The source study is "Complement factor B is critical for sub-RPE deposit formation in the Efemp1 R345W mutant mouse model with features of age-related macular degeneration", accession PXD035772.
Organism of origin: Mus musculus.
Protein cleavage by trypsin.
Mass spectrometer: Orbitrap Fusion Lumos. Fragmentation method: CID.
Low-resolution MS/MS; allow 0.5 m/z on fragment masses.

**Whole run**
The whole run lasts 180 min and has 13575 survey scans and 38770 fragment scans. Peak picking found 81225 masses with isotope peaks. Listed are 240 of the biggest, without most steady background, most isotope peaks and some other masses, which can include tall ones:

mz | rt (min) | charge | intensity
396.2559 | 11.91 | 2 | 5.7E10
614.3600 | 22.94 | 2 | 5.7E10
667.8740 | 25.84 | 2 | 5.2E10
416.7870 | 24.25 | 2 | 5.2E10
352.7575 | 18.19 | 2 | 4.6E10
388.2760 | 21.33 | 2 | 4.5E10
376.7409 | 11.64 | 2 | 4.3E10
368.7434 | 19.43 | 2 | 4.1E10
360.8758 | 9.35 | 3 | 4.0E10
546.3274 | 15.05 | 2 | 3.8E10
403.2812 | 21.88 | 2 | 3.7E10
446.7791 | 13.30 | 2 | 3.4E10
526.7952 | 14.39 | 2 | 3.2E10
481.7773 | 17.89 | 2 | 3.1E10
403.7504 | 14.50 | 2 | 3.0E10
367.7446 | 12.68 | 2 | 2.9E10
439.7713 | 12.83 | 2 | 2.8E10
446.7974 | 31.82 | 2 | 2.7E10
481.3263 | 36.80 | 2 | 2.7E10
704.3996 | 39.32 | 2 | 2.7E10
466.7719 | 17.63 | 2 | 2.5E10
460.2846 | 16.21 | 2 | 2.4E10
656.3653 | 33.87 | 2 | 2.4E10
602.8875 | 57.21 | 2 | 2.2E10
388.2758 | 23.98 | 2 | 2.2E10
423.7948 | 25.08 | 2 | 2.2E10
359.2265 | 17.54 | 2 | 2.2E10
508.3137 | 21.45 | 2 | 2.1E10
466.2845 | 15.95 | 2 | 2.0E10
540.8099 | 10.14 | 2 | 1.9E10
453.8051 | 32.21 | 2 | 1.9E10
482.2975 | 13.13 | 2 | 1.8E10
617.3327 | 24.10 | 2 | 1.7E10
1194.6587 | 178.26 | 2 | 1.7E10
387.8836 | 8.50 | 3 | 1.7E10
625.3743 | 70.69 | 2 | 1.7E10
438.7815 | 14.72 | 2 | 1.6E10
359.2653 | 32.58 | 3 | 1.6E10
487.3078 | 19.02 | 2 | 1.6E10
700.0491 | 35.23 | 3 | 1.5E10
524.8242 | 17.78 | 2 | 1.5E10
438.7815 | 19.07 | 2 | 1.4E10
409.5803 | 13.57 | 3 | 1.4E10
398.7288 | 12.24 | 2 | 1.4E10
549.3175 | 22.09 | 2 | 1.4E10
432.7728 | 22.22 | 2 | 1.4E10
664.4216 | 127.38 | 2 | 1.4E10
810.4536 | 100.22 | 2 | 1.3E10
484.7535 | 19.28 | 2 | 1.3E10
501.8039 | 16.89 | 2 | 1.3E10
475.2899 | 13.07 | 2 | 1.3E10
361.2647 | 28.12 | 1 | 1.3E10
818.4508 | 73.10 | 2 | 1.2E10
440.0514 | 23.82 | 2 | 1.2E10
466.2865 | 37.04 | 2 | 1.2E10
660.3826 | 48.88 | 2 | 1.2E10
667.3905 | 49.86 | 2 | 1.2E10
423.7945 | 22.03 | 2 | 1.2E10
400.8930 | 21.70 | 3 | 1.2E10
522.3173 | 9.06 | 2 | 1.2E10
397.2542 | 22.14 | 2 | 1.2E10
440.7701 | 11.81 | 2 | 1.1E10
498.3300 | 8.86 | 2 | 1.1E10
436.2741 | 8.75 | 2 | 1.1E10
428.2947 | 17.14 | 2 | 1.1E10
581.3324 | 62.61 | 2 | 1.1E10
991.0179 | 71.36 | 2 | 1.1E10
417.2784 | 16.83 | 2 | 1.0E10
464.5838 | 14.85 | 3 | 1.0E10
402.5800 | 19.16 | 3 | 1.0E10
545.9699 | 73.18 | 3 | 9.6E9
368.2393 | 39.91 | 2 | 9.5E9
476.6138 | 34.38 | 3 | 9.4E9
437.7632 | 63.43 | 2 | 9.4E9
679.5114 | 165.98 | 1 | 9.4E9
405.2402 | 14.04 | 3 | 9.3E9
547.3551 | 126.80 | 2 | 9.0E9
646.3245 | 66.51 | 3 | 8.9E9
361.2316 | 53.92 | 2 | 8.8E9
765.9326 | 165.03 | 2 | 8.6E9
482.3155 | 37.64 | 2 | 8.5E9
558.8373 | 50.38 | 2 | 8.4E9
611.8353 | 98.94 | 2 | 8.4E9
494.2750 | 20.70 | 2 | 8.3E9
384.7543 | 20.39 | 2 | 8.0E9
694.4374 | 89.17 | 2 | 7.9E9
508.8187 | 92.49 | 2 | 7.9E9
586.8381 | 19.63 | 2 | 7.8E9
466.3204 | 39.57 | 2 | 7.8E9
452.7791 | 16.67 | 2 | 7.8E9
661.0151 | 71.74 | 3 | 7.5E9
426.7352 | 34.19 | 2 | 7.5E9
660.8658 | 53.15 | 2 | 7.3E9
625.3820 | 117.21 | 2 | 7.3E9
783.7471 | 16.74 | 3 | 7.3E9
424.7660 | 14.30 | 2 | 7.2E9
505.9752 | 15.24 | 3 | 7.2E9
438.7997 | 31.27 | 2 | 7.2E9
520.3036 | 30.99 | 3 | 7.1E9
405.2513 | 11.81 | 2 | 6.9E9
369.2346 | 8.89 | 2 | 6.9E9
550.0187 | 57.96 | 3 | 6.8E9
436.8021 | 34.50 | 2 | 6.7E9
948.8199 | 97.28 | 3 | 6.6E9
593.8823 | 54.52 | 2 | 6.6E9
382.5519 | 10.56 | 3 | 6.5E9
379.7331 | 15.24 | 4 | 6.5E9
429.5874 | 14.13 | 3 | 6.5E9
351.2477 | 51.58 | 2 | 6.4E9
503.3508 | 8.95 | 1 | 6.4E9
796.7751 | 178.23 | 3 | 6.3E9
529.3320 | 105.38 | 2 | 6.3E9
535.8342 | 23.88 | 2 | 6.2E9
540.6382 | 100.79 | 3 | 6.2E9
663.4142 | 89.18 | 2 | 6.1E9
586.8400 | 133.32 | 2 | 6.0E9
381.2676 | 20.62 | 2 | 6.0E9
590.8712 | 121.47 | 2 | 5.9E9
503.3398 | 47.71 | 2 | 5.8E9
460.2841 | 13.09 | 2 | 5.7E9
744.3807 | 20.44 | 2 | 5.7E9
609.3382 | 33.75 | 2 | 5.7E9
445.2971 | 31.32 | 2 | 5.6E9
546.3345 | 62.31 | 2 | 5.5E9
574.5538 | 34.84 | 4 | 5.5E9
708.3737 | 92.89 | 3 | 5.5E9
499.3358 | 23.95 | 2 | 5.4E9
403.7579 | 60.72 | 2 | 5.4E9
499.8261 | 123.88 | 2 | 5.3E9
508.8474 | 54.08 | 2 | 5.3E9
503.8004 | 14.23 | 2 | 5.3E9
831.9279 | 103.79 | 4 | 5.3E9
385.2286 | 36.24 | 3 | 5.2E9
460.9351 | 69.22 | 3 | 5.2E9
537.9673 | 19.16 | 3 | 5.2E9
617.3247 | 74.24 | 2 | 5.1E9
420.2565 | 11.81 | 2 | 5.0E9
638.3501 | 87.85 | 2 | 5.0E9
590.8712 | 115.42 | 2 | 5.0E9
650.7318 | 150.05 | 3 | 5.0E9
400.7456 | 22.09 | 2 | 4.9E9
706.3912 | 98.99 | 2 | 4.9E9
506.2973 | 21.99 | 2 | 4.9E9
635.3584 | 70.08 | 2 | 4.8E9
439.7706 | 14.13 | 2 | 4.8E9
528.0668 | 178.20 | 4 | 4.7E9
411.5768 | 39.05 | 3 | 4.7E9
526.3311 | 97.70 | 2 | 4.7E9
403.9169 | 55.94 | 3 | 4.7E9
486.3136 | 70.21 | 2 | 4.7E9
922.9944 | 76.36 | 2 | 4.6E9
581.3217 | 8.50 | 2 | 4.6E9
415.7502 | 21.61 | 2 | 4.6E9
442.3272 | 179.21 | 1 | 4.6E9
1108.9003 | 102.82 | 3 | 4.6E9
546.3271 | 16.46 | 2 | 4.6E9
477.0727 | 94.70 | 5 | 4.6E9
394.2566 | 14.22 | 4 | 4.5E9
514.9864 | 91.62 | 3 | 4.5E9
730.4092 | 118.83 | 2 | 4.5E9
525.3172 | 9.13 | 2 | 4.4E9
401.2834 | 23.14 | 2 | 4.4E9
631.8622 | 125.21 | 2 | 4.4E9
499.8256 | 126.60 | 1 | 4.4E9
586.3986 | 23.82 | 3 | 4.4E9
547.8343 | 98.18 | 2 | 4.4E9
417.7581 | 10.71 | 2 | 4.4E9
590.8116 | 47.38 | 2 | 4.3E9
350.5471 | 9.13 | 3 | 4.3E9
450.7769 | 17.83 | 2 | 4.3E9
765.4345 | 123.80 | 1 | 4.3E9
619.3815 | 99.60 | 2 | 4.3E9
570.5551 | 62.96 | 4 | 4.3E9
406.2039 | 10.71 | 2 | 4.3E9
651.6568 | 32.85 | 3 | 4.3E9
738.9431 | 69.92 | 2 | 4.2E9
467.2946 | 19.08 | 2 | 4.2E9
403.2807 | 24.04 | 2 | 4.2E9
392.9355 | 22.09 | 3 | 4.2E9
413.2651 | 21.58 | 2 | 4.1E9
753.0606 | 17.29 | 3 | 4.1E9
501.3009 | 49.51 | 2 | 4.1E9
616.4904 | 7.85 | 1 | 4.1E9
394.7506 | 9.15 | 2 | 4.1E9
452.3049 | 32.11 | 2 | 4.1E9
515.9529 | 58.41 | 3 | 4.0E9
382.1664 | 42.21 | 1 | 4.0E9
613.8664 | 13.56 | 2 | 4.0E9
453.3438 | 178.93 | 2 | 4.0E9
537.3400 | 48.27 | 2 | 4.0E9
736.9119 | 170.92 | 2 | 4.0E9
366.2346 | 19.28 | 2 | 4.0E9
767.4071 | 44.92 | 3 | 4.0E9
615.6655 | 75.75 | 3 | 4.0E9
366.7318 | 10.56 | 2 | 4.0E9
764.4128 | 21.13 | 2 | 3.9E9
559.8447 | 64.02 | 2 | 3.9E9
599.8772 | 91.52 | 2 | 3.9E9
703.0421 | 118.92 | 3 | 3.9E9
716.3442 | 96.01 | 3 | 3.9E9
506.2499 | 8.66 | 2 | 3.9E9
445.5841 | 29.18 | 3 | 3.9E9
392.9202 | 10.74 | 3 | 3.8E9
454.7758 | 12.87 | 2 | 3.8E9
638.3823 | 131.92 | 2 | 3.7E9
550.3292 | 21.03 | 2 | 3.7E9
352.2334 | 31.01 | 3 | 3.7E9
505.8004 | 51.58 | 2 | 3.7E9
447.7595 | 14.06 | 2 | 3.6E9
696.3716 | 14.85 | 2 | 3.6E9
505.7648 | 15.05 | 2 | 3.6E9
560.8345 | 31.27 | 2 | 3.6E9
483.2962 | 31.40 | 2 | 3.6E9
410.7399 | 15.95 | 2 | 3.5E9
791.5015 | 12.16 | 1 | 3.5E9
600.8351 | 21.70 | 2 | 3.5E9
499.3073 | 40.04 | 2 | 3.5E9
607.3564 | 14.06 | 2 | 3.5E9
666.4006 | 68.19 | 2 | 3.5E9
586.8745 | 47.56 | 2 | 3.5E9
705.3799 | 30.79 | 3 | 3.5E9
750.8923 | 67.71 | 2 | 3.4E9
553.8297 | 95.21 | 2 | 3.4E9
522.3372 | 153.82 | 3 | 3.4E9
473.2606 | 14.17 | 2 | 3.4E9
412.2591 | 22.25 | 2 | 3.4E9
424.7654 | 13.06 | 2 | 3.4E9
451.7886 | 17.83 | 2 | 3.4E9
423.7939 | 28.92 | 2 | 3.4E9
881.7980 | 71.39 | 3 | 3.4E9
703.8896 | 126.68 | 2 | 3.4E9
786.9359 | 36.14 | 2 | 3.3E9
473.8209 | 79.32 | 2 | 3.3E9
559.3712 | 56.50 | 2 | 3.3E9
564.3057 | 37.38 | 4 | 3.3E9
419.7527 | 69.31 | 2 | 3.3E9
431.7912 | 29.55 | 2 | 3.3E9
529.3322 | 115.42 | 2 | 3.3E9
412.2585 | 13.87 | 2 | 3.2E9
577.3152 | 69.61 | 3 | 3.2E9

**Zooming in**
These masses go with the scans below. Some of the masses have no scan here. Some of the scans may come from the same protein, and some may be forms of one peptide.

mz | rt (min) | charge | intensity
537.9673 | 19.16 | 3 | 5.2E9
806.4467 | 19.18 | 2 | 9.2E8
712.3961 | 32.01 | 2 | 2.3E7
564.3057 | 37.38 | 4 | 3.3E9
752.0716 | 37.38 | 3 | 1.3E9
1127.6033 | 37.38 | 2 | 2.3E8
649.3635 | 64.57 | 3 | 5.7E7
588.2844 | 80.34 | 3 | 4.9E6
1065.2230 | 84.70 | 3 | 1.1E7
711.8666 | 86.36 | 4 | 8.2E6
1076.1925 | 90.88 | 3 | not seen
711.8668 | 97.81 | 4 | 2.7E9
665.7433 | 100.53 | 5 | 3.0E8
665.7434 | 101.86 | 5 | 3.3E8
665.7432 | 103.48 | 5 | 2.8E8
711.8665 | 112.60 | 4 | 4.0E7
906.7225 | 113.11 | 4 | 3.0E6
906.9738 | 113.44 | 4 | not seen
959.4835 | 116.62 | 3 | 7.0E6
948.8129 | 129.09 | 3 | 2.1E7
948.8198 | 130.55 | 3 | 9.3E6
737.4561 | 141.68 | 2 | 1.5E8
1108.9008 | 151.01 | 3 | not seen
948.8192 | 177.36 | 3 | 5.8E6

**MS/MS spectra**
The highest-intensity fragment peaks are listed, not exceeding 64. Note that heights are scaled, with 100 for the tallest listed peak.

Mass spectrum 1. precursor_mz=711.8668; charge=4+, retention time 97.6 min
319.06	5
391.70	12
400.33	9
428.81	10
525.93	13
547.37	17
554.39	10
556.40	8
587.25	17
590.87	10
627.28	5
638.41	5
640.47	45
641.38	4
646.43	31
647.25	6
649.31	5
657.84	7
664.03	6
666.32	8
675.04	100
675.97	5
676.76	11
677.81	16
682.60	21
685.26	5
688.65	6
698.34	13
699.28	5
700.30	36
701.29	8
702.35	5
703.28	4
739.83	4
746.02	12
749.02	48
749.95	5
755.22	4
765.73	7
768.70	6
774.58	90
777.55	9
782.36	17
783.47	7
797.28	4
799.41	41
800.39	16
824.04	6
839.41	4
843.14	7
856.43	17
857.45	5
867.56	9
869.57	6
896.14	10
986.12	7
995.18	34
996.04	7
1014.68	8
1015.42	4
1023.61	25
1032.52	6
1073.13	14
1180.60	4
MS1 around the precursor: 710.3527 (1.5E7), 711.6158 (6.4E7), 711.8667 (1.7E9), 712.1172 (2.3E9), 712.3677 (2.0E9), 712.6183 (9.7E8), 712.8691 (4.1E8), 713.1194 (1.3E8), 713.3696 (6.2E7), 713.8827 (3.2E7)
Assignments: y15++ = 675.04; y18++ = 774.58; b15++ = 749.02; b6 = 799.41; b5 = 700.30; y23++ = 995.18; y14++ = 646.43; y24++ = 1023.61; b7 = 856.43; y8 = 782.36; b4 = 587.25; b6 M+1 = 800.39; b13++ = 677.81; y25++ = 1073.13; y11++ = 525.93; y8++ = 391.70; y17++ = 746.02; y12++ = 554.39; y21++ = 896.14; b7++ = 428.81; b16++ = 777.55; b6++ or y4-H2O = 400.33; y20++ = 867.56; y15-NH3++ or y15-H2O++ = 666.32; y8 M+1 = 783.47; b18++ = 869.57; y19++ = 824.04; b7 M+1 = 857.45; y3 = 319.06; y7 = 685.26; b11-H2O = 1180.60; b15-H2O++ = 739.83
Peptide: [TMT6plex]-GENGIVGPTGSVGAAGPSGPNGPP[Oxidation]GPVGSR
Confidence in the match: moderate
From: Collagen alpha-2(I) chain (Col1a2, Q01149), if the peptide is right

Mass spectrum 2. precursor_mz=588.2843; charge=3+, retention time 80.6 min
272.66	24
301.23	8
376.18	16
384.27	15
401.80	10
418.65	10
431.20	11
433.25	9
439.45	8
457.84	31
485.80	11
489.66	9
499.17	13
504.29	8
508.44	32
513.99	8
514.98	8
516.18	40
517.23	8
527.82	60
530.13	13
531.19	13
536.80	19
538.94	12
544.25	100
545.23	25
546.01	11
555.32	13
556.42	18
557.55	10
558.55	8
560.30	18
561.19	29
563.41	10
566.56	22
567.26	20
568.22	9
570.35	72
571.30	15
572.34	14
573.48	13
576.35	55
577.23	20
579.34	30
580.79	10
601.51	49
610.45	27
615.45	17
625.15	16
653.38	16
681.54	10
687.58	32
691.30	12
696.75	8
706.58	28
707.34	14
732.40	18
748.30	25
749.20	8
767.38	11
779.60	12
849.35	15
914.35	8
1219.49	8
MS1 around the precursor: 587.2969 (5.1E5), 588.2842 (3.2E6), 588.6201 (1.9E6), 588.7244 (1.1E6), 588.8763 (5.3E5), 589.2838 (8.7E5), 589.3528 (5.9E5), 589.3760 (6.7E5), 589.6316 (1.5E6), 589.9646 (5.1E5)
Assignments: y6 = 544.25; b11-H2O++ = 601.51; b4 = 516.18; b9++ = 508.44; b8++ = 457.84; b11++ = 610.45; y8 = 748.30; y6 M+1 = 545.23; y6++ = 272.66; b10++ = 536.80; y9 = 849.35; y7 = 691.30; b7 = 767.38; y5 = 431.20; y15++ = 681.54; b11 = 1219.49; y8 M+1 = 749.20; b4 M+1 = 517.23; b8 = 914.35
Peptide: [TMT6plex]-GDGGPPGM[Oxidation]TGFP[Oxidation]GAAGR
Confidence in the match: low
Competing matches: [TMT6plex]-GDGGPP[Oxidation]GMTGFP[Oxidation]GAAGR (very low)
The doubt is over which residue is modified.
From: Collagen alpha-2(I) chain (Col1a2, Q01149), if the peptide is right

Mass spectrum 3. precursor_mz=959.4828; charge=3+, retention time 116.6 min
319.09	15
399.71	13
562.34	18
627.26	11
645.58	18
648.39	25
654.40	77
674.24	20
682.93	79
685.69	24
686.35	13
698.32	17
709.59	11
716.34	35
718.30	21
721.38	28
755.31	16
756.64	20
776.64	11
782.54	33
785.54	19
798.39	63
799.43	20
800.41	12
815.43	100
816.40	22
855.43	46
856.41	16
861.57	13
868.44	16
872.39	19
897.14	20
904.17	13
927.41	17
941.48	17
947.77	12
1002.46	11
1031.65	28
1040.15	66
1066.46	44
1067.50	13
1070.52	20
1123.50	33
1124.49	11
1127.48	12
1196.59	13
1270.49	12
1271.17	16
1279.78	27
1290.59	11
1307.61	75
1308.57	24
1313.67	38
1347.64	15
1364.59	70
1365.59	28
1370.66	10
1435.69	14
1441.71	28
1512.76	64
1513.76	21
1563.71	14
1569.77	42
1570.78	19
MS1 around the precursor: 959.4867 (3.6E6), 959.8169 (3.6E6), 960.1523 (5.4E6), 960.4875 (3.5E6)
Assignments: y15++ = 682.93; y14++ = 654.40; y14 = 1307.61; y15 = 1364.59; b22++ = 1040.15; b15 = 1512.76; y8 = 798.39; y9 = 855.43; y11 = 1066.46; b16 = 1569.77; b12 = 1313.67; y12 = 1123.50; y18++ = 782.54; b14 = 1441.71; y15 M+1 = 1365.59; b27++ = 1279.78; y14 M+1 = 1308.57; y16++ = 718.30; b15 M+1 = 1513.76; b9 = 1070.52; b19-H2O++ = 897.14; b16++ = 785.54; b16 M+1 = 1570.78; y12++ = 562.34; a8 = 941.48; b18-H2O++ = 868.44; y15-NH3 = 1347.64; y3 = 319.09; y18 = 1563.71; y16 = 1435.69; y21++ = 904.17; y8++ = 399.71; y11 M+1 = 1067.50; b11-H2O = 1196.59; b10 = 1127.48; y14-NH3 = 1290.59; y12 M+1 = 1124.49; b13 = 1370.66
Peptide: [TMT6plex]-GENGIVGP[Oxidation]TGSVGAAGPSGPNGPP[Oxidation]GP[Oxidation]VGSR
Confidence in the match: very low
Competing matches: [TMT6plex]-GENGIVGP[Oxidation]TGSVGAAGPSGPNGP[Oxidation]P[Oxidation]GPVGSR (very low)
The doubt is over which residue is modified.
From: Collagen alpha-2(I) chain (Col1a2, Q01149), if the peptide is right

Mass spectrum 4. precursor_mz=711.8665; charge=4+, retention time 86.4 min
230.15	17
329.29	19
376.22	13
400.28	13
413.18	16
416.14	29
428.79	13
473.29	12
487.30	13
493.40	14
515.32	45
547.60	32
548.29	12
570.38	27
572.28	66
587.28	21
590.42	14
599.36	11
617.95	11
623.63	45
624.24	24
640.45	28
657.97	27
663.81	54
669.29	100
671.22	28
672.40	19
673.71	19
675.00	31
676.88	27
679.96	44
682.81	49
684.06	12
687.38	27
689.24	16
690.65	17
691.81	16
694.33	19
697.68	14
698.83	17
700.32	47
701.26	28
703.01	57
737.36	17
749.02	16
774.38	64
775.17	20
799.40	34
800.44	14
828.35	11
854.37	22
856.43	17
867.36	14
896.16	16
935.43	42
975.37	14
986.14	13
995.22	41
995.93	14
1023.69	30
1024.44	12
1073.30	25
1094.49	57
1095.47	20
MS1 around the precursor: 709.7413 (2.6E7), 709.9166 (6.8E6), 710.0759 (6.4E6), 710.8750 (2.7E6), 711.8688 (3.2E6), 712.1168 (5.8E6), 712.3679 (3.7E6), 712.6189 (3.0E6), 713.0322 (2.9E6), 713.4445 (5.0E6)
Assignments: y6 = 572.28; y18++ = 774.38; b10-NH3 = 1094.49; b5 = 700.32; y5 = 515.32; b8-H2O or y10-H2O = 935.43; y23++ = 995.22; b6 = 799.40; y15++ = 675.00; y24++ = 1023.69; b2 = 416.14; y25++ = 1073.30; b4 = 587.28; b10-NH3 M+1 = 1095.47; b7 = 856.43; b15++ = 749.02; y21++ = 896.16; b6 M+1 = 800.44; y20++ = 867.36
Peptide: [TMT6plex]-GENGIVGPTGSVGAAGPSGPNGPP[Oxidation]GPVGSR
Confidence in the match: very low
Competing matches: [TMT6plex]-GENGIVGPTGSVGAAGPSGPNGP[Oxidation]PGPVGSR (very low); [TMT6plex]-GENGIVGPTGSVGAAGPSGP[Oxidation]NGPPGPVGSR (very low); [TMT6plex]-GENGIVGPTGSVGAAGP[Oxidation]SGPNGPPGPVGSR (very low)
The doubt is over which residue is modified.
From: Collagen alpha-2(I) chain (Col1a2, Q01149), if the peptide is right

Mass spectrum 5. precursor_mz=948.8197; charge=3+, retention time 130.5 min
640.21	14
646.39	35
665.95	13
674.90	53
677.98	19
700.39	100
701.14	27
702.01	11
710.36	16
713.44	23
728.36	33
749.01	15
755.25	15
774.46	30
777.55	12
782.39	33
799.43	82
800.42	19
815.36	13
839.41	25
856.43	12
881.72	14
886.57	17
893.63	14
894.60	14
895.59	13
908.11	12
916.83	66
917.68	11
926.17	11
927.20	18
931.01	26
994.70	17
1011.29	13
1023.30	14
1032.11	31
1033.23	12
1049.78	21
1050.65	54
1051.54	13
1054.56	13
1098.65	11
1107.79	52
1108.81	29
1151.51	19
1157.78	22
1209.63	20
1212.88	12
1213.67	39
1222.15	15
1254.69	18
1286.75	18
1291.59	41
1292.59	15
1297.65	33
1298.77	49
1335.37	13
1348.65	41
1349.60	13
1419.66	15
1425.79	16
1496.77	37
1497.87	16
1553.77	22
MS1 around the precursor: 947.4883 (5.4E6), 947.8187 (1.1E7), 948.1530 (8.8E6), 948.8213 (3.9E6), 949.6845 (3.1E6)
Assignments: b5 = 700.39; b6 = 799.43; y11 = 1050.65; y15++ = 674.90; y14 = 1291.59; y15 = 1348.65; b15 = 1496.77; y14++ = 646.39; y8 = 782.39; b12 = 1297.65; b22++ = 1032.11; y18++ = 774.46; y9 = 839.41; b16 = 1553.77; b6 M+1 = 800.42; b27-H2O++ = 1254.69; y16++ = 710.36; b15 M+1 = 1497.87; b14 = 1425.79; b15++ = 749.01; y14 M+1 = 1292.59; y16 = 1419.66; y11 M+1 = 1051.54; b9 = 1054.56; y15 M+1 = 1349.60; b7 = 856.43; b16++ = 777.55
Peptide: [TMT6plex]-GENGIVGPTGSVGAAGPSGPNGPP[Oxidation]GPVGSR
Confidence in the match: very low
From: Collagen alpha-2(I) chain (Col1a2, Q01149), if the peptide is right

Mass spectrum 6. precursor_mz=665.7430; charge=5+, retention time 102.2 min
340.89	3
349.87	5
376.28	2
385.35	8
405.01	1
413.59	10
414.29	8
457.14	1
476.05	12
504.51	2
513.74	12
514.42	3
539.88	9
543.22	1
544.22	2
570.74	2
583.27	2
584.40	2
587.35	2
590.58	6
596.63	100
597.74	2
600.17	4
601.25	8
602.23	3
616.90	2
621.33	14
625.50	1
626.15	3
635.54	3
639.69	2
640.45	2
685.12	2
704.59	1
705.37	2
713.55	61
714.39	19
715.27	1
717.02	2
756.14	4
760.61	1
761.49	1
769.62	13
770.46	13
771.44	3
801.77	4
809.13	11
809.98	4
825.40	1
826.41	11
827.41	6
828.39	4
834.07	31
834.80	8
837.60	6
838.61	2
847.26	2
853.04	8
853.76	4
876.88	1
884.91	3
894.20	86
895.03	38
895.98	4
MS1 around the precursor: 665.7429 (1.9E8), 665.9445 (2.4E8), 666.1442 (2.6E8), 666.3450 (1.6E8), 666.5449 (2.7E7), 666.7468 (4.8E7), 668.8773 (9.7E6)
Assignments: y16+++ = 596.63; y16++ = 894.20; b13++ = 713.55; y23+++ = 834.07; b7 or b15++ = 826.41; y14++ = 809.13; y24+++ = 853.04; b4 = 601.25; y15++ = 837.60; b4 M+1 = 602.23; b3 = 544.22; b4-H2O = 583.27
Peptide: [TMT6plex]-GEQGPAGPP[Oxidation]GFQGLP[Oxidation]GPSGTTGEVGK[TMT6plex]P[Oxidation]GER
Confidence in the match: very low
From: Collagen alpha-2(I) chain (Col1a2, Q01149), if the peptide is right

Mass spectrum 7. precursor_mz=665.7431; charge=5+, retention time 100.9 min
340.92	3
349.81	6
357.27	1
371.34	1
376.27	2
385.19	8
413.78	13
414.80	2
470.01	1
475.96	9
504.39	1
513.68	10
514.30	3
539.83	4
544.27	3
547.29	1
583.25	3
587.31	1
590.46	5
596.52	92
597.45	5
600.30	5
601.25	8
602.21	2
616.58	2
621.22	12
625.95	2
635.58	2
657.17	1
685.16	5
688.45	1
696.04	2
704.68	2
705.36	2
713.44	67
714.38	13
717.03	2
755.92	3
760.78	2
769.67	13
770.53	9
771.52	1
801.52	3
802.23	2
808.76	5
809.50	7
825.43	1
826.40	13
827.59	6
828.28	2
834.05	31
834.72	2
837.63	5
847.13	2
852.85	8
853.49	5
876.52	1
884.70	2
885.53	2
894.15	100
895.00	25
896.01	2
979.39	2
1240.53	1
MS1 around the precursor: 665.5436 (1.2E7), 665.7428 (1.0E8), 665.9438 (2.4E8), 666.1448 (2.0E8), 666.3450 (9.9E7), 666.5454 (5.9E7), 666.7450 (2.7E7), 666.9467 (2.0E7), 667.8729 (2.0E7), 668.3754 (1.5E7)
Assignments: y16++ = 894.15; y16+++ = 596.52; b13++ = 713.44; y23+++ = 834.05; b7++ = 413.78; b7 or b15++ = 826.40; b6 or b14++ = 769.67; y24+++ = 852.85; b4 = 601.25; y15++ = 837.63; b4-H2O = 583.25; y22+++ = 801.52; b3 = 544.27; b4 M+1 = 602.21
Peptide: [TMT6plex]-GEQGPAGPP[Oxidation]GFQGLP[Oxidation]GPSGTTGEVGK[TMT6plex]P[Oxidation]GER
Confidence in the match: very low
From: Collagen alpha-2(I) chain (Col1a2, Q01149), if the peptide is right

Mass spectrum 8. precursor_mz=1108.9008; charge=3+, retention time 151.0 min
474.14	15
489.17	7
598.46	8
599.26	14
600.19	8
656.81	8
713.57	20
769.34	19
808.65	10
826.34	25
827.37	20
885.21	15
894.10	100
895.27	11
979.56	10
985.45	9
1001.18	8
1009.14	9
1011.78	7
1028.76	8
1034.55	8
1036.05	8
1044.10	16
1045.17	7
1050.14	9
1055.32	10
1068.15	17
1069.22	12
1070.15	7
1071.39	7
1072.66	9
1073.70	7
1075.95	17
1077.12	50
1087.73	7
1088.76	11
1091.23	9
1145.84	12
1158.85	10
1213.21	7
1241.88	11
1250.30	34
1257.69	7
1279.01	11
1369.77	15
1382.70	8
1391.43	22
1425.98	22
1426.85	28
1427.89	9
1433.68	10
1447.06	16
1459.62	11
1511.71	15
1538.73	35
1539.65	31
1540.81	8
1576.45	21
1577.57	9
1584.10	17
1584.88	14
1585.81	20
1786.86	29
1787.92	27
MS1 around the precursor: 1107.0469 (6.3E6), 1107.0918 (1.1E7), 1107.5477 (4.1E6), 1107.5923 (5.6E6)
Assignments: y16++ = 894.10; b14 = 1538.73; y23++ = 1250.30; b14 M+1 = 1539.65; y16 = 1786.86; y16 M+1 = 1787.92; b7 = 826.34; y27++ = 1391.43; b6 = 769.34; y4 = 474.14; y24++ = 1279.01; y10-NH3 = 1257.69
Peptide: [TMT6plex]-GEQGPAGPP[Oxidation]GFQGLP[Oxidation]GPSGTTGEVGK[TMT6plex]P[Oxidation]GER
Confidence in the match: very low
From: Collagen alpha-2(I) chain (Col1a2, Q01149), if the peptide is right

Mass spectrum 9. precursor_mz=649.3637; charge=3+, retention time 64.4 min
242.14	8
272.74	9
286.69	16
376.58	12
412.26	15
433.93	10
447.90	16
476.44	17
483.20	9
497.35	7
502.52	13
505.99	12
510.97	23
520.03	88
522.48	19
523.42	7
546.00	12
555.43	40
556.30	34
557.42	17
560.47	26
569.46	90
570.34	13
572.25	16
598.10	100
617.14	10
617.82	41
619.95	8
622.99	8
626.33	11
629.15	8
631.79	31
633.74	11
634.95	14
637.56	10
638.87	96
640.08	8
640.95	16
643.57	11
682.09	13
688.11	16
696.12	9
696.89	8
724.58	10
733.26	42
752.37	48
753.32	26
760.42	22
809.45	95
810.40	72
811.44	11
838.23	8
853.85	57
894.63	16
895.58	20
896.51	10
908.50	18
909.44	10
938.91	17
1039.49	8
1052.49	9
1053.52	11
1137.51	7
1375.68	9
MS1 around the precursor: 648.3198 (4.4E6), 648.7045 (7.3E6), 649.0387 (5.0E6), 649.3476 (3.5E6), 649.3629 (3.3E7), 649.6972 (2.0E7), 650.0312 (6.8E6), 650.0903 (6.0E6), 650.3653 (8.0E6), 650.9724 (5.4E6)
Assignments: b11++ = 598.10; y9 or b16++ = 809.45; b10++ = 569.46; b9++ = 520.03; y8 = 752.37; b10-H2O++ = 560.47; y8 M+1 = 753.32; b9-H2O++ = 510.97; y10 = 908.50; b8++ = 476.44; b3++ = 286.69; y16++ = 688.11; b3 = 572.25; b7++ = 447.90; b7 = 894.63; b6++ = 412.26; parent-H2O+++ = 643.57; y10 M+1 = 909.44; b14++ = 724.58; b13++ = 696.12; y12 = 1052.49; b17++ = 838.23; b10 = 1137.51
Peptide: [TMT6plex]-RGEPGPAGSVGPVGAVGPR
Confidence in the match: very high
From: Collagen alpha-2(I) chain (Col1a2, Q01149)

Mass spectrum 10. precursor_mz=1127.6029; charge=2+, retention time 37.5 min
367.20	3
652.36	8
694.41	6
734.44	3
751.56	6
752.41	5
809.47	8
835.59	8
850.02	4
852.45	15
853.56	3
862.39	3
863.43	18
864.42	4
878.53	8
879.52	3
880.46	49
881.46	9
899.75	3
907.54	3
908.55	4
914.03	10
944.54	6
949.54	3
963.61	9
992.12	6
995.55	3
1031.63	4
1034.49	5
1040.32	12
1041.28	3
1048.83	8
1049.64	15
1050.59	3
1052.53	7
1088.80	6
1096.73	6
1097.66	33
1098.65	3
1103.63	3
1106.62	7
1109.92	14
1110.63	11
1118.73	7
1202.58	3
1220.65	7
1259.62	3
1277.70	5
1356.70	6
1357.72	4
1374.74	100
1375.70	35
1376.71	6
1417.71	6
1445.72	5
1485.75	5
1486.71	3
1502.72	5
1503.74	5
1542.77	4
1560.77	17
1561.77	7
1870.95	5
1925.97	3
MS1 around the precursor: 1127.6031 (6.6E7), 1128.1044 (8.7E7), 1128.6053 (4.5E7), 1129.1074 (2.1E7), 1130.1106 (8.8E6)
Relative to scan 9, the neutral mass is about 308.12 Da heavier. Recurring here: that scan's y10 and y12. Moved by the same mass: that scan's b3 to 880.46 (b6 here), b7 to 1202.58 (b10 here), b10 to 1445.72 (b13 here).
Assignments: y16 = 1374.74; b6 = 880.46; y16 M+1 = 1375.70; b6-NH3 = 863.43; y18 = 1560.77; a6 = 852.45; b18++ = 914.03; b6 M+1 = 881.46; b19++ = 963.61; y9 = 809.47; parent-H2O++ = 1118.73; y12 = 1052.53; y13-NH3 = 1106.62; y14 = 1220.65; y18 M+1 = 1561.77; a13 = 1417.71; b4 = 694.41; y16-H2O = 1356.70; y21++ = 944.54; b14 = 1502.72; b13 = 1445.72; b8 = 1034.49; y21-NH3 = 1870.95; y15 = 1277.70; b6-NH3 M+1 = 864.42; y18-H2O = 1542.77; y10 = 908.55; a9 = 1103.63; y11 = 995.55; a7 = 949.54; b1 = 367.20; b10 = 1202.58; b11 = 1259.62; b6-H2O = 862.39; b19 = 1925.97
Peptide: [TMT6plex]-HGNRGEPGPAGSVGPVGAVGPR
Confidence in the match: very high
From: Collagen alpha-2(I) chain (Col1a2, Q01149)

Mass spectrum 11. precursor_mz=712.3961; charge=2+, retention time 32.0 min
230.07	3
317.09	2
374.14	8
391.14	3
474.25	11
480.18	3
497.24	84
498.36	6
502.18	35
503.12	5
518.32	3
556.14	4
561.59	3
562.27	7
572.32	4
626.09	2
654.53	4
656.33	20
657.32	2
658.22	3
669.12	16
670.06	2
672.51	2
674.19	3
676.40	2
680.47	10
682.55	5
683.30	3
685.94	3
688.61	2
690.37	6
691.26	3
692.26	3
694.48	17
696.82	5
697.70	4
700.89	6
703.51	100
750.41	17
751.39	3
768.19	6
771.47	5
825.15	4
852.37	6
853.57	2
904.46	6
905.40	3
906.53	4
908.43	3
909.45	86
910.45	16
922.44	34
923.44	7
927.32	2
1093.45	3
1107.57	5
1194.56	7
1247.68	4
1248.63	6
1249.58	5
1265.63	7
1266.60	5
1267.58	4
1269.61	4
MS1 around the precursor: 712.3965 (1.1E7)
Assignments: parent-H2O++ = 703.51; b8 = 909.45; y5-H2O = 497.24; b3 = 502.18; y10 = 922.44; b5 = 656.33; y8-H2O = 750.41; b8 M+1 = 910.45; a3 = 474.25; b2 = 374.14; y10 M+1 = 923.44; b7 = 852.37; y5-H2O M+1 = 498.36; y10-H2O = 904.46; y12 = 1107.57; b3 M+1 = 503.12; b12 = 1249.58; y6 = 572.32; b10 = 1093.45; b5 M+1 = 657.32; b1 = 317.09
Peptide: [TMT6plex]-SGQPGPVGP[Oxidation]AGVR
Confidence in the match: moderate
From: Collagen alpha-2(I) chain (Col1a2, Q01149), if the peptide is right

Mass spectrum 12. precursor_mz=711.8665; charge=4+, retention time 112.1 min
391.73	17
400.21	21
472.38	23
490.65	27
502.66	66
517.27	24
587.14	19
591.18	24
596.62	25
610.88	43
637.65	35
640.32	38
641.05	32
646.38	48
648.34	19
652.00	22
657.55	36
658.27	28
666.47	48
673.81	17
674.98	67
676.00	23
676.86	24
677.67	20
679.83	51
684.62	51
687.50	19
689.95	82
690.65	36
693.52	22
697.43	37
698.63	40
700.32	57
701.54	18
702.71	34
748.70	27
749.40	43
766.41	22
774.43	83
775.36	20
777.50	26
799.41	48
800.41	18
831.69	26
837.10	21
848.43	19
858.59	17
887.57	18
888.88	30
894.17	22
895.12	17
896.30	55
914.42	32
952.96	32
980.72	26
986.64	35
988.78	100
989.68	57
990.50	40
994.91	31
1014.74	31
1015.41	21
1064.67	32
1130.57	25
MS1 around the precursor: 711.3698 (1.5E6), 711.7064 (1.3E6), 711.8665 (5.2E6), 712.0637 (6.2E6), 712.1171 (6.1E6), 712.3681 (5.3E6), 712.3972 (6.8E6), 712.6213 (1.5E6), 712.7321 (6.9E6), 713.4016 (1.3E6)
Assignments: y18++ = 774.43; y15++ = 674.98; b5 = 700.32; y21++ = 896.30; b6 = 799.41; y23++ = 994.91; b16++ = 777.50; y4-H2O or b6++ = 400.21; b4 = 587.14; b6 M+1 = 800.41; y20-H2O++ = 858.59; y8++ = 391.73
Peptide: [TMT6plex]-GENGIVGPTGSVGAAGPSGPNGPP[Oxidation]GPVGSR
Confidence in the match: very low
Competing matches: [TMT6plex]-GENGIVGPTGSVGAAGPSGP[Oxidation]NGPPGPVGSR (very low); [TMT6plex]-GENGIVGPTGSVGAAGP[Oxidation]SGPNGPPGPVGSR (very low)
The doubt is over which residue is modified.
From: Collagen alpha-2(I) chain (Col1a2, Q01149), if the peptide is right

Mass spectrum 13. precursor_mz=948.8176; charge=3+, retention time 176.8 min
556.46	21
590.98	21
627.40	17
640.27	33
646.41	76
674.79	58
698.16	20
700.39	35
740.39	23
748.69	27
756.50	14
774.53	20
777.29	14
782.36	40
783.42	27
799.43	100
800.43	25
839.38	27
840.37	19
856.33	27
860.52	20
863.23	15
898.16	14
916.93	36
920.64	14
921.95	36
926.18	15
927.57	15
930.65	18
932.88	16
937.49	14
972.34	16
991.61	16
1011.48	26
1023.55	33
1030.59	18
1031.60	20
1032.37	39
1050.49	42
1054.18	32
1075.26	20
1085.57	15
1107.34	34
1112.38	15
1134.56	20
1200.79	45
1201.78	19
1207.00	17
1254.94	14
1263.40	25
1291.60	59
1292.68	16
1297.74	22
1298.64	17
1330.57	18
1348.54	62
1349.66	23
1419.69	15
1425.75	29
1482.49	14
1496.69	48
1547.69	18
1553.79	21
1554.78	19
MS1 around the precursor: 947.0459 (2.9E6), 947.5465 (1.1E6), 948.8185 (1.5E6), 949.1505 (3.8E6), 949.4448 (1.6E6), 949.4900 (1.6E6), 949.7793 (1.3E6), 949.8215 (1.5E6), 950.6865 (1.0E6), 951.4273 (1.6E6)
Assignments: b6 = 799.43; y14++ = 646.41; y15 = 1348.54; y14 = 1291.60; y15++ = 674.79; b15 = 1496.69; y11 = 1050.49; y8 = 782.36; b22++ = 1032.37; b5 = 700.39; y12 = 1107.34; y24++ = 1023.55; b14 = 1425.75; b7 = 856.33; y9 = 839.38; b6 M+1 = 800.43; y15 M+1 = 1349.66; b12 = 1297.74; b16 = 1553.79; y18++ = 774.53; b18-H2O++ = 860.52; y9 M+1 = 840.37; b16 M+1 = 1554.78; y15-H2O = 1330.57; y18 = 1547.69; b12 M+1 = 1298.64; y14 M+1 = 1292.68; y16 = 1419.69; b20-H2O++ or y22-H2O++ = 937.49; b16++ = 777.29; b19++ = 898.16
Peptide: [TMT6plex]-GENGIVGPTGSVGAAGPSGPNGPP[Oxidation]GPVGSR
Confidence in the match: very low
From: Collagen alpha-2(I) chain (Col1a2, Q01149), if the peptide is right

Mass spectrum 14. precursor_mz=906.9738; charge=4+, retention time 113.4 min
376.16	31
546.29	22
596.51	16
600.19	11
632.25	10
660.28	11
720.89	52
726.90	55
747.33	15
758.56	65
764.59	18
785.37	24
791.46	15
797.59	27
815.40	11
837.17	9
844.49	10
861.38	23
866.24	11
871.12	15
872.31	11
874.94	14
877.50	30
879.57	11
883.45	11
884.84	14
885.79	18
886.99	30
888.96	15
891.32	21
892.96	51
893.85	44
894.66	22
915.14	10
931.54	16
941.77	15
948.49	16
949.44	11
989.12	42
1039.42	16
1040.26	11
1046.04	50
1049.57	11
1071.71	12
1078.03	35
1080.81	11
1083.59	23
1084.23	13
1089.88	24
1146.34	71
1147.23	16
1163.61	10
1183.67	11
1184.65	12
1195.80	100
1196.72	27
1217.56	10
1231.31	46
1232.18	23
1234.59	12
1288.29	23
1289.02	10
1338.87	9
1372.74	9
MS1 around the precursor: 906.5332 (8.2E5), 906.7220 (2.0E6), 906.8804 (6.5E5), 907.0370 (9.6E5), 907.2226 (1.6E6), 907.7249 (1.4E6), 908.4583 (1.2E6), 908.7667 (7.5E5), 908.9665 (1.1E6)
Assignments: b22++ = 1195.80; b21++ = 1146.34; b23++ = 1231.31; y1 = 376.16; b7 = 785.37; b20++ or y30+++ = 1089.88; y6 = 861.38; b24++ = 1288.29; y3 = 546.29; y7 = 948.49; b19++ = 1039.42; b17++ = 931.54; y5 = 747.33; y10 = 1234.59; y4 = 660.28; y8 = 1049.57; y7 M+1 = 949.44; y10-NH3 = 1217.56; y9 = 1163.61; y6-NH3 = 844.49; b12++ = 632.25; b25++ = 1338.87
Peptide: [TMT6plex]-AGVEAGAPPGRAPDQEETNTLVANTSNSNGLK[TMT6plex] isolated at M+1
Confidence in the match: very high
From: Proton-coupled zinc antiporter SLC30A1 (Slc30a1, Q60738)

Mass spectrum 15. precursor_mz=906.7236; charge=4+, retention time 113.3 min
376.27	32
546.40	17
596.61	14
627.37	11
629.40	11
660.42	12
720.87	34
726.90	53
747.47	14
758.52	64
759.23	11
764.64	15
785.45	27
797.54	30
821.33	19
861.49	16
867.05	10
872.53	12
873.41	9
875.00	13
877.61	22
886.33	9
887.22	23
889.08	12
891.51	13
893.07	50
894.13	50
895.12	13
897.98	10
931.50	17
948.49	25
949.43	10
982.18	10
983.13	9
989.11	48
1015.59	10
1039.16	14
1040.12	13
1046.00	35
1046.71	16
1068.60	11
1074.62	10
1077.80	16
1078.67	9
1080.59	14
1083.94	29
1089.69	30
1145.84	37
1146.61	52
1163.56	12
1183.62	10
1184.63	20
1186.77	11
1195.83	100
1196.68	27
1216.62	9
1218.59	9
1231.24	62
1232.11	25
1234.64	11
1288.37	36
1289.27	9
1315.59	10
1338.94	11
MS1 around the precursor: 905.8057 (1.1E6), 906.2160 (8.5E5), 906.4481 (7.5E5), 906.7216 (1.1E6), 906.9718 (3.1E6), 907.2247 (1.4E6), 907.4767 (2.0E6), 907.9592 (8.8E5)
Assignments: b22++ = 1195.83; b23++ = 1231.24; b21++ = 1145.84; b24++ = 1288.37; y1 = 376.27; b20++ or y30+++ = 1089.69; b7 = 785.45; y7 = 948.49; y3 = 546.40; b17++ or y7-NH3 = 931.50; y6 = 861.49; y5 = 747.47; b19++ = 1039.16; b20-H2O++ = 1080.59; y9 = 1163.56; y4 = 660.42; b22-H2O++ = 1186.77; y10 = 1234.64; a5 = 629.40; b25++ = 1338.94; b16++ = 867.05; y7 M+1 = 949.43; b18++ = 982.18; y21++ or y10-H2O = 1216.62
Peptide: [TMT6plex]-AGVEAGAPPGRAPDQEETNTLVANTSNSNGLK[TMT6plex]
Confidence in the match: very high
From: Proton-coupled zinc antiporter SLC30A1 (Slc30a1, Q60738)

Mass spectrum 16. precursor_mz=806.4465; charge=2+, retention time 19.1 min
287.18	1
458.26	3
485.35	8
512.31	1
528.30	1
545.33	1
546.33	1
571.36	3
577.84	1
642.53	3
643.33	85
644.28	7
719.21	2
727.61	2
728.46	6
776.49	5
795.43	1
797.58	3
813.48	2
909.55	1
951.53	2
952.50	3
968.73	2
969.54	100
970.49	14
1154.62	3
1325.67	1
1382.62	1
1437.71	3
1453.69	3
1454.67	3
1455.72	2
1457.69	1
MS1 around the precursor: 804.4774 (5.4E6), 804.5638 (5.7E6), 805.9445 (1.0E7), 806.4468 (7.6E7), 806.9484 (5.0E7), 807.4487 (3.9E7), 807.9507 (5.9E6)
Assignments: y7 = 969.54; b5 = 643.33; y7 M+1 = 970.49; y7++ = 485.35; b5 M+1 = 644.28; y4 = 458.26; b8 = 1154.62; y7-NH3 = 952.50; b11 = 1437.71; y9++ = 571.36; y7-H2O = 951.53; b4 = 528.30
Peptide: [TMT6plex]-GPSGDPGK[TMT6plex]PGER
Confidence in the match: very high
From: Collagen alpha-2(I) chain (Col1a2, Q01149)

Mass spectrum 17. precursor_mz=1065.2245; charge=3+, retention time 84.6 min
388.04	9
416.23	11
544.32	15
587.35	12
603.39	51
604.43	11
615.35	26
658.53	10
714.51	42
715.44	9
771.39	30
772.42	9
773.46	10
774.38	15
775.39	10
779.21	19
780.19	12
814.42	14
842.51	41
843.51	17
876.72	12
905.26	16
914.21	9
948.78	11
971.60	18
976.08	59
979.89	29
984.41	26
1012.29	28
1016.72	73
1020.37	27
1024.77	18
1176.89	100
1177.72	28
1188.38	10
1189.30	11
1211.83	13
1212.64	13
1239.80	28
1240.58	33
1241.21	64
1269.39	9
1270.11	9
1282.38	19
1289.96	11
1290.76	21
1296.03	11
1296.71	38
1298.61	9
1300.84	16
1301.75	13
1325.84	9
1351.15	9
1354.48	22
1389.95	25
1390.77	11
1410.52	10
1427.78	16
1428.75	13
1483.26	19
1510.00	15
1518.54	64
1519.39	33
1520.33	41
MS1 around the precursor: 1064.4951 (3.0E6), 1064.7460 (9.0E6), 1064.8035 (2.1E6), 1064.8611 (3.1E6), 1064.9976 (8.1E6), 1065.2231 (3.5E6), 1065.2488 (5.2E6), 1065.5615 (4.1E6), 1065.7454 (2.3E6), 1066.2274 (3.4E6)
Assignments: y25++ = 1176.89; y4 = 603.39; b6 or y13++ = 714.51; b8 = 842.51; y27++ = 1240.58; b7 = 771.39; b28++ = 1239.80; b5 = 615.35; y31++ = 1389.95; y30++ = 1354.48; b8 M+1 = 843.51; y18++ = 905.26; y13 = 1427.78; b4 = 544.32; y13 M+1 = 1428.75; y17++ = 876.72; a5 = 587.35; b29++ = 1296.03; y19++ = 948.78; b2 = 416.23; y4 M+1 = 604.43; y6 = 773.46; b7 M+1 = 772.42; y29++ = 1325.84; b14 = 1298.61
Peptide: [TMT6plex]-GEAGAVGAP[Oxidation]GSAGASGPGGLP[Oxidation]GERGAAGIP[Oxidation]GGK[TMT6plex]
Confidence in the match: low
From: Collagen alpha-2(I) chain (Col1a2, Q01149), if the peptide is right

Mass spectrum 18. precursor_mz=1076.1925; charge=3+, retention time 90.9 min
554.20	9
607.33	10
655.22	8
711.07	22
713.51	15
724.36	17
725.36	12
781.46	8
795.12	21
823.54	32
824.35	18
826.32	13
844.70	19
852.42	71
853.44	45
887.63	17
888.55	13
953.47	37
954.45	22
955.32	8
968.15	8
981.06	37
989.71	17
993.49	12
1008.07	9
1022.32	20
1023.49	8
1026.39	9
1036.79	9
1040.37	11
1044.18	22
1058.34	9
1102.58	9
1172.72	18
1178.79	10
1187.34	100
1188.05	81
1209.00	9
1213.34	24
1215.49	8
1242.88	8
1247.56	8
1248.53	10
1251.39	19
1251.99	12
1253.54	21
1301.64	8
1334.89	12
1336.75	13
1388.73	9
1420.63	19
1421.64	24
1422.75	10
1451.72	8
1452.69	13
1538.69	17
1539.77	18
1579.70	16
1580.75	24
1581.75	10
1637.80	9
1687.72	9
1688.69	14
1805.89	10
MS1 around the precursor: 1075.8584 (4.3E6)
Assignments: y25++ = 1188.05; b8 = 852.42; b8 M+1 = 853.44; y10 = 953.47; y10 M+1 = 954.45; b10 = 1022.32; b6 = 724.36; b15 = 1579.70; y27++ = 1251.99; b5-H2O = 607.33; y6 or b4 = 554.20; b14 = 1451.72; y27-H2O++ = 1242.88; y7 = 655.22; b7 = 781.46; b12 = 1247.56; y28++ = 1301.64; b10 M+1 = 1023.49
Peptide: [TMT6plex]-GPP[Oxidation]GAVGAP[Oxidation]GPQGFQGPAGEPGEP[Oxidation]GQTGPAGPR
Confidence in the match: very low
From: Collagen alpha-2(I) chain (Col1a2, Q01149), if the peptide is right

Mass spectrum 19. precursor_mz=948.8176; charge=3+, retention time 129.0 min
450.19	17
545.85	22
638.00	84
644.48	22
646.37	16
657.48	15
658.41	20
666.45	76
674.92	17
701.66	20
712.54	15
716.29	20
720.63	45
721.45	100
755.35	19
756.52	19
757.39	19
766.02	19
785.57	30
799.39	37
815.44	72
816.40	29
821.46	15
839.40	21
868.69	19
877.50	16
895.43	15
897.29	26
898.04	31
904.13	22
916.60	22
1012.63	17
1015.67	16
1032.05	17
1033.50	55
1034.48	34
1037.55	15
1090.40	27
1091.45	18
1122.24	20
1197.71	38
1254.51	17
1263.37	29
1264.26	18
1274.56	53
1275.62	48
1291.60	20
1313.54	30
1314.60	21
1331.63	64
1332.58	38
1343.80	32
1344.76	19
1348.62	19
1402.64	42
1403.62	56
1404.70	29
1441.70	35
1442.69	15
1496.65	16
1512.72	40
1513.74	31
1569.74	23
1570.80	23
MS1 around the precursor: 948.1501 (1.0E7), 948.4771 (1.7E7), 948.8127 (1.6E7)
Assignments: nothing assigned
Peptide: no reliable match

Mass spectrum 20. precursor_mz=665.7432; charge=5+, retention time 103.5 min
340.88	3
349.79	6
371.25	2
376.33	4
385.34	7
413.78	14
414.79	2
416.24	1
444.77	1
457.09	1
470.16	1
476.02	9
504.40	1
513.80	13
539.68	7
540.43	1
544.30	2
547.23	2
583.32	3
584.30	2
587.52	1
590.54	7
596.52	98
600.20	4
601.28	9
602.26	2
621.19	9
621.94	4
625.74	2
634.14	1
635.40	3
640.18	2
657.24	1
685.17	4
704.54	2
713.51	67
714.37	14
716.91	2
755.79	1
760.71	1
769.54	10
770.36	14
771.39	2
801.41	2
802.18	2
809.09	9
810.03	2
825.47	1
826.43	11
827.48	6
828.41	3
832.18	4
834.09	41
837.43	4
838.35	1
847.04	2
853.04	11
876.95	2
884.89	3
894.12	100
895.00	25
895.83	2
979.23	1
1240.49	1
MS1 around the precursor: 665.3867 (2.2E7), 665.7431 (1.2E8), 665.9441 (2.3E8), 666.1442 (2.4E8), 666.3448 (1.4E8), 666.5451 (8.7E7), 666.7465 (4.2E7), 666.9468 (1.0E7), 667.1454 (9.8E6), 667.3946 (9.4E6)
Assignments: y16++ = 894.12; y16+++ = 596.52; b13++ = 713.51; y23+++ = 834.09; b7++ = 413.78; y24+++ = 853.04; b7 or b15++ = 826.43; b6 = 769.54; b4 = 601.28; y14++ = 809.09; b11++ = 621.19; y15++ = 837.43; b4-H2O = 583.32; b3 = 544.30; b4 M+1 = 602.26
Peptide: [TMT6plex]-GEQGPAGPP[Oxidation]GFQGLP[Oxidation]GPSGTTGEVGK[TMT6plex]P[Oxidation]GER
Confidence in the match: low
Competing matches: [TMT6plex]-GEQGPAGP[Oxidation]PGFQGLP[Oxidation]GPSGTTGEVGK[TMT6plex]P[Oxidation]GER (very low)
The doubt is over which residue is modified.
From: Collagen alpha-2(I) chain (Col1a2, Q01149), if the peptide is right

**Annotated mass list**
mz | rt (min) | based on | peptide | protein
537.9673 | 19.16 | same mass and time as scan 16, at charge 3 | [TMT6plex]-GPSGDPGK[TMT6plex]PGER | Col1a2
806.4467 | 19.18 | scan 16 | [TMT6plex]-GPSGDPGK[TMT6plex]PGER | Col1a2
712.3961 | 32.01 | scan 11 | [TMT6plex]-SGQPGPVGP[Oxidation]AGVR (uncertain) | Col1a2, if the peptide is right
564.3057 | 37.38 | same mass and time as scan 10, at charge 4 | [TMT6plex]-HGNRGEPGPAGSVGPVGAVGPR | Col1a2
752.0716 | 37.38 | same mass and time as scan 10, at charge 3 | [TMT6plex]-HGNRGEPGPAGSVGPVGAVGPR | Col1a2
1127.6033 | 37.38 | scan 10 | [TMT6plex]-HGNRGEPGPAGSVGPVGAVGPR | Col1a2
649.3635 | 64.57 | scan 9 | [TMT6plex]-RGEPGPAGSVGPVGAVGPR | Col1a2
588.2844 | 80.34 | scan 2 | [TMT6plex]-GDGGPPGM[Oxidation]TGFP[Oxidation]GAAGR (uncertain) | Col1a2, if the peptide is right
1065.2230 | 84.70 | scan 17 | [TMT6plex]-GEAGAVGAP[Oxidation]GSAGASGPGGLP[Oxidation]GERGAAGIP[Oxidation]GGK[TMT6plex] (uncertain) | Col1a2, if the peptide is right
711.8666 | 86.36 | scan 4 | [TMT6plex]-GENGIVGPTGSVGAAGPSGPNGPP[Oxidation]GPVGSR (only a guess) | Col1a2, if the peptide is right
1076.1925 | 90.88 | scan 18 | [TMT6plex]-GPP[Oxidation]GAVGAP[Oxidation]GPQGFQGPAGEPGEP[Oxidation]GQTGPAGPR (only a guess) | Col1a2, if the peptide is right
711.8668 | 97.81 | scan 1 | [TMT6plex]-GENGIVGPTGSVGAAGPSGPNGPP[Oxidation]GPVGSR (uncertain) | Col1a2, if the peptide is right
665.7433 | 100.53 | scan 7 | [TMT6plex]-GEQGPAGPP[Oxidation]GFQGLP[Oxidation]GPSGTTGEVGK[TMT6plex]P[Oxidation]GER (only a guess) | Col1a2, if the peptide is right
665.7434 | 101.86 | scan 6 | [TMT6plex]-GEQGPAGPP[Oxidation]GFQGLP[Oxidation]GPSGTTGEVGK[TMT6plex]P[Oxidation]GER (only a guess) | Col1a2, if the peptide is right
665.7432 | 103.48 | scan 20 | [TMT6plex]-GEQGPAGPP[Oxidation]GFQGLP[Oxidation]GPSGTTGEVGK[TMT6plex]P[Oxidation]GER (uncertain) | Col1a2, if the peptide is right
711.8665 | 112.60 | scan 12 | [TMT6plex]-GENGIVGPTGSVGAAGPSGPNGPP[Oxidation]GPVGSR (only a guess) | Col1a2, if the peptide is right
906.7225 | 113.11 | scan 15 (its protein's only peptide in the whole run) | [TMT6plex]-AGVEAGAPPGRAPDQEETNTLVANTSNSNGLK[TMT6plex] | Slc30a1 (rests on one peptide)
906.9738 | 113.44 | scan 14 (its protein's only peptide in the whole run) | [TMT6plex]-AGVEAGAPPGRAPDQEETNTLVANTSNSNGLK[TMT6plex] isolated at M+1 | Slc30a1 (rests on one peptide)
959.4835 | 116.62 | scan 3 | [TMT6plex]-GENGIVGP[Oxidation]TGSVGAAGPSGPNGPP[Oxidation]GP[Oxidation]VGSR (only a guess) | Col1a2, if the peptide is right
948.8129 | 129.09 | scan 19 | no label | -
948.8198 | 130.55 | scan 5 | [TMT6plex]-GENGIVGPTGSVGAAGPSGPNGPP[Oxidation]GPVGSR (only a guess) | Col1a2, if the peptide is right
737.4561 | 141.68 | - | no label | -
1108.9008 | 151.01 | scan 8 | [TMT6plex]-GEQGPAGPP[Oxidation]GFQGLP[Oxidation]GPSGTTGEVGK[TMT6plex]P[Oxidation]GER (only a guess) | Col1a2, if the peptide is right
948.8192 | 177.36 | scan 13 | [TMT6plex]-GENGIVGPTGSVGAAGPSGPNGPP[Oxidation]GPVGSR (only a guess) | Col1a2, if the peptide is right

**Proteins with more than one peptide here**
- Scans 9, 10 and 16: 3 peptides of Collagen alpha-2(I) chain (Col1a2, Q01149). These scans cover residues 505-516 and 981-1002 of its 1372 residues. Scans 1, 2, 3, 4, 5, 6, 7, 8, 11, 12, 13, 17, 18 and 20 may belong here too.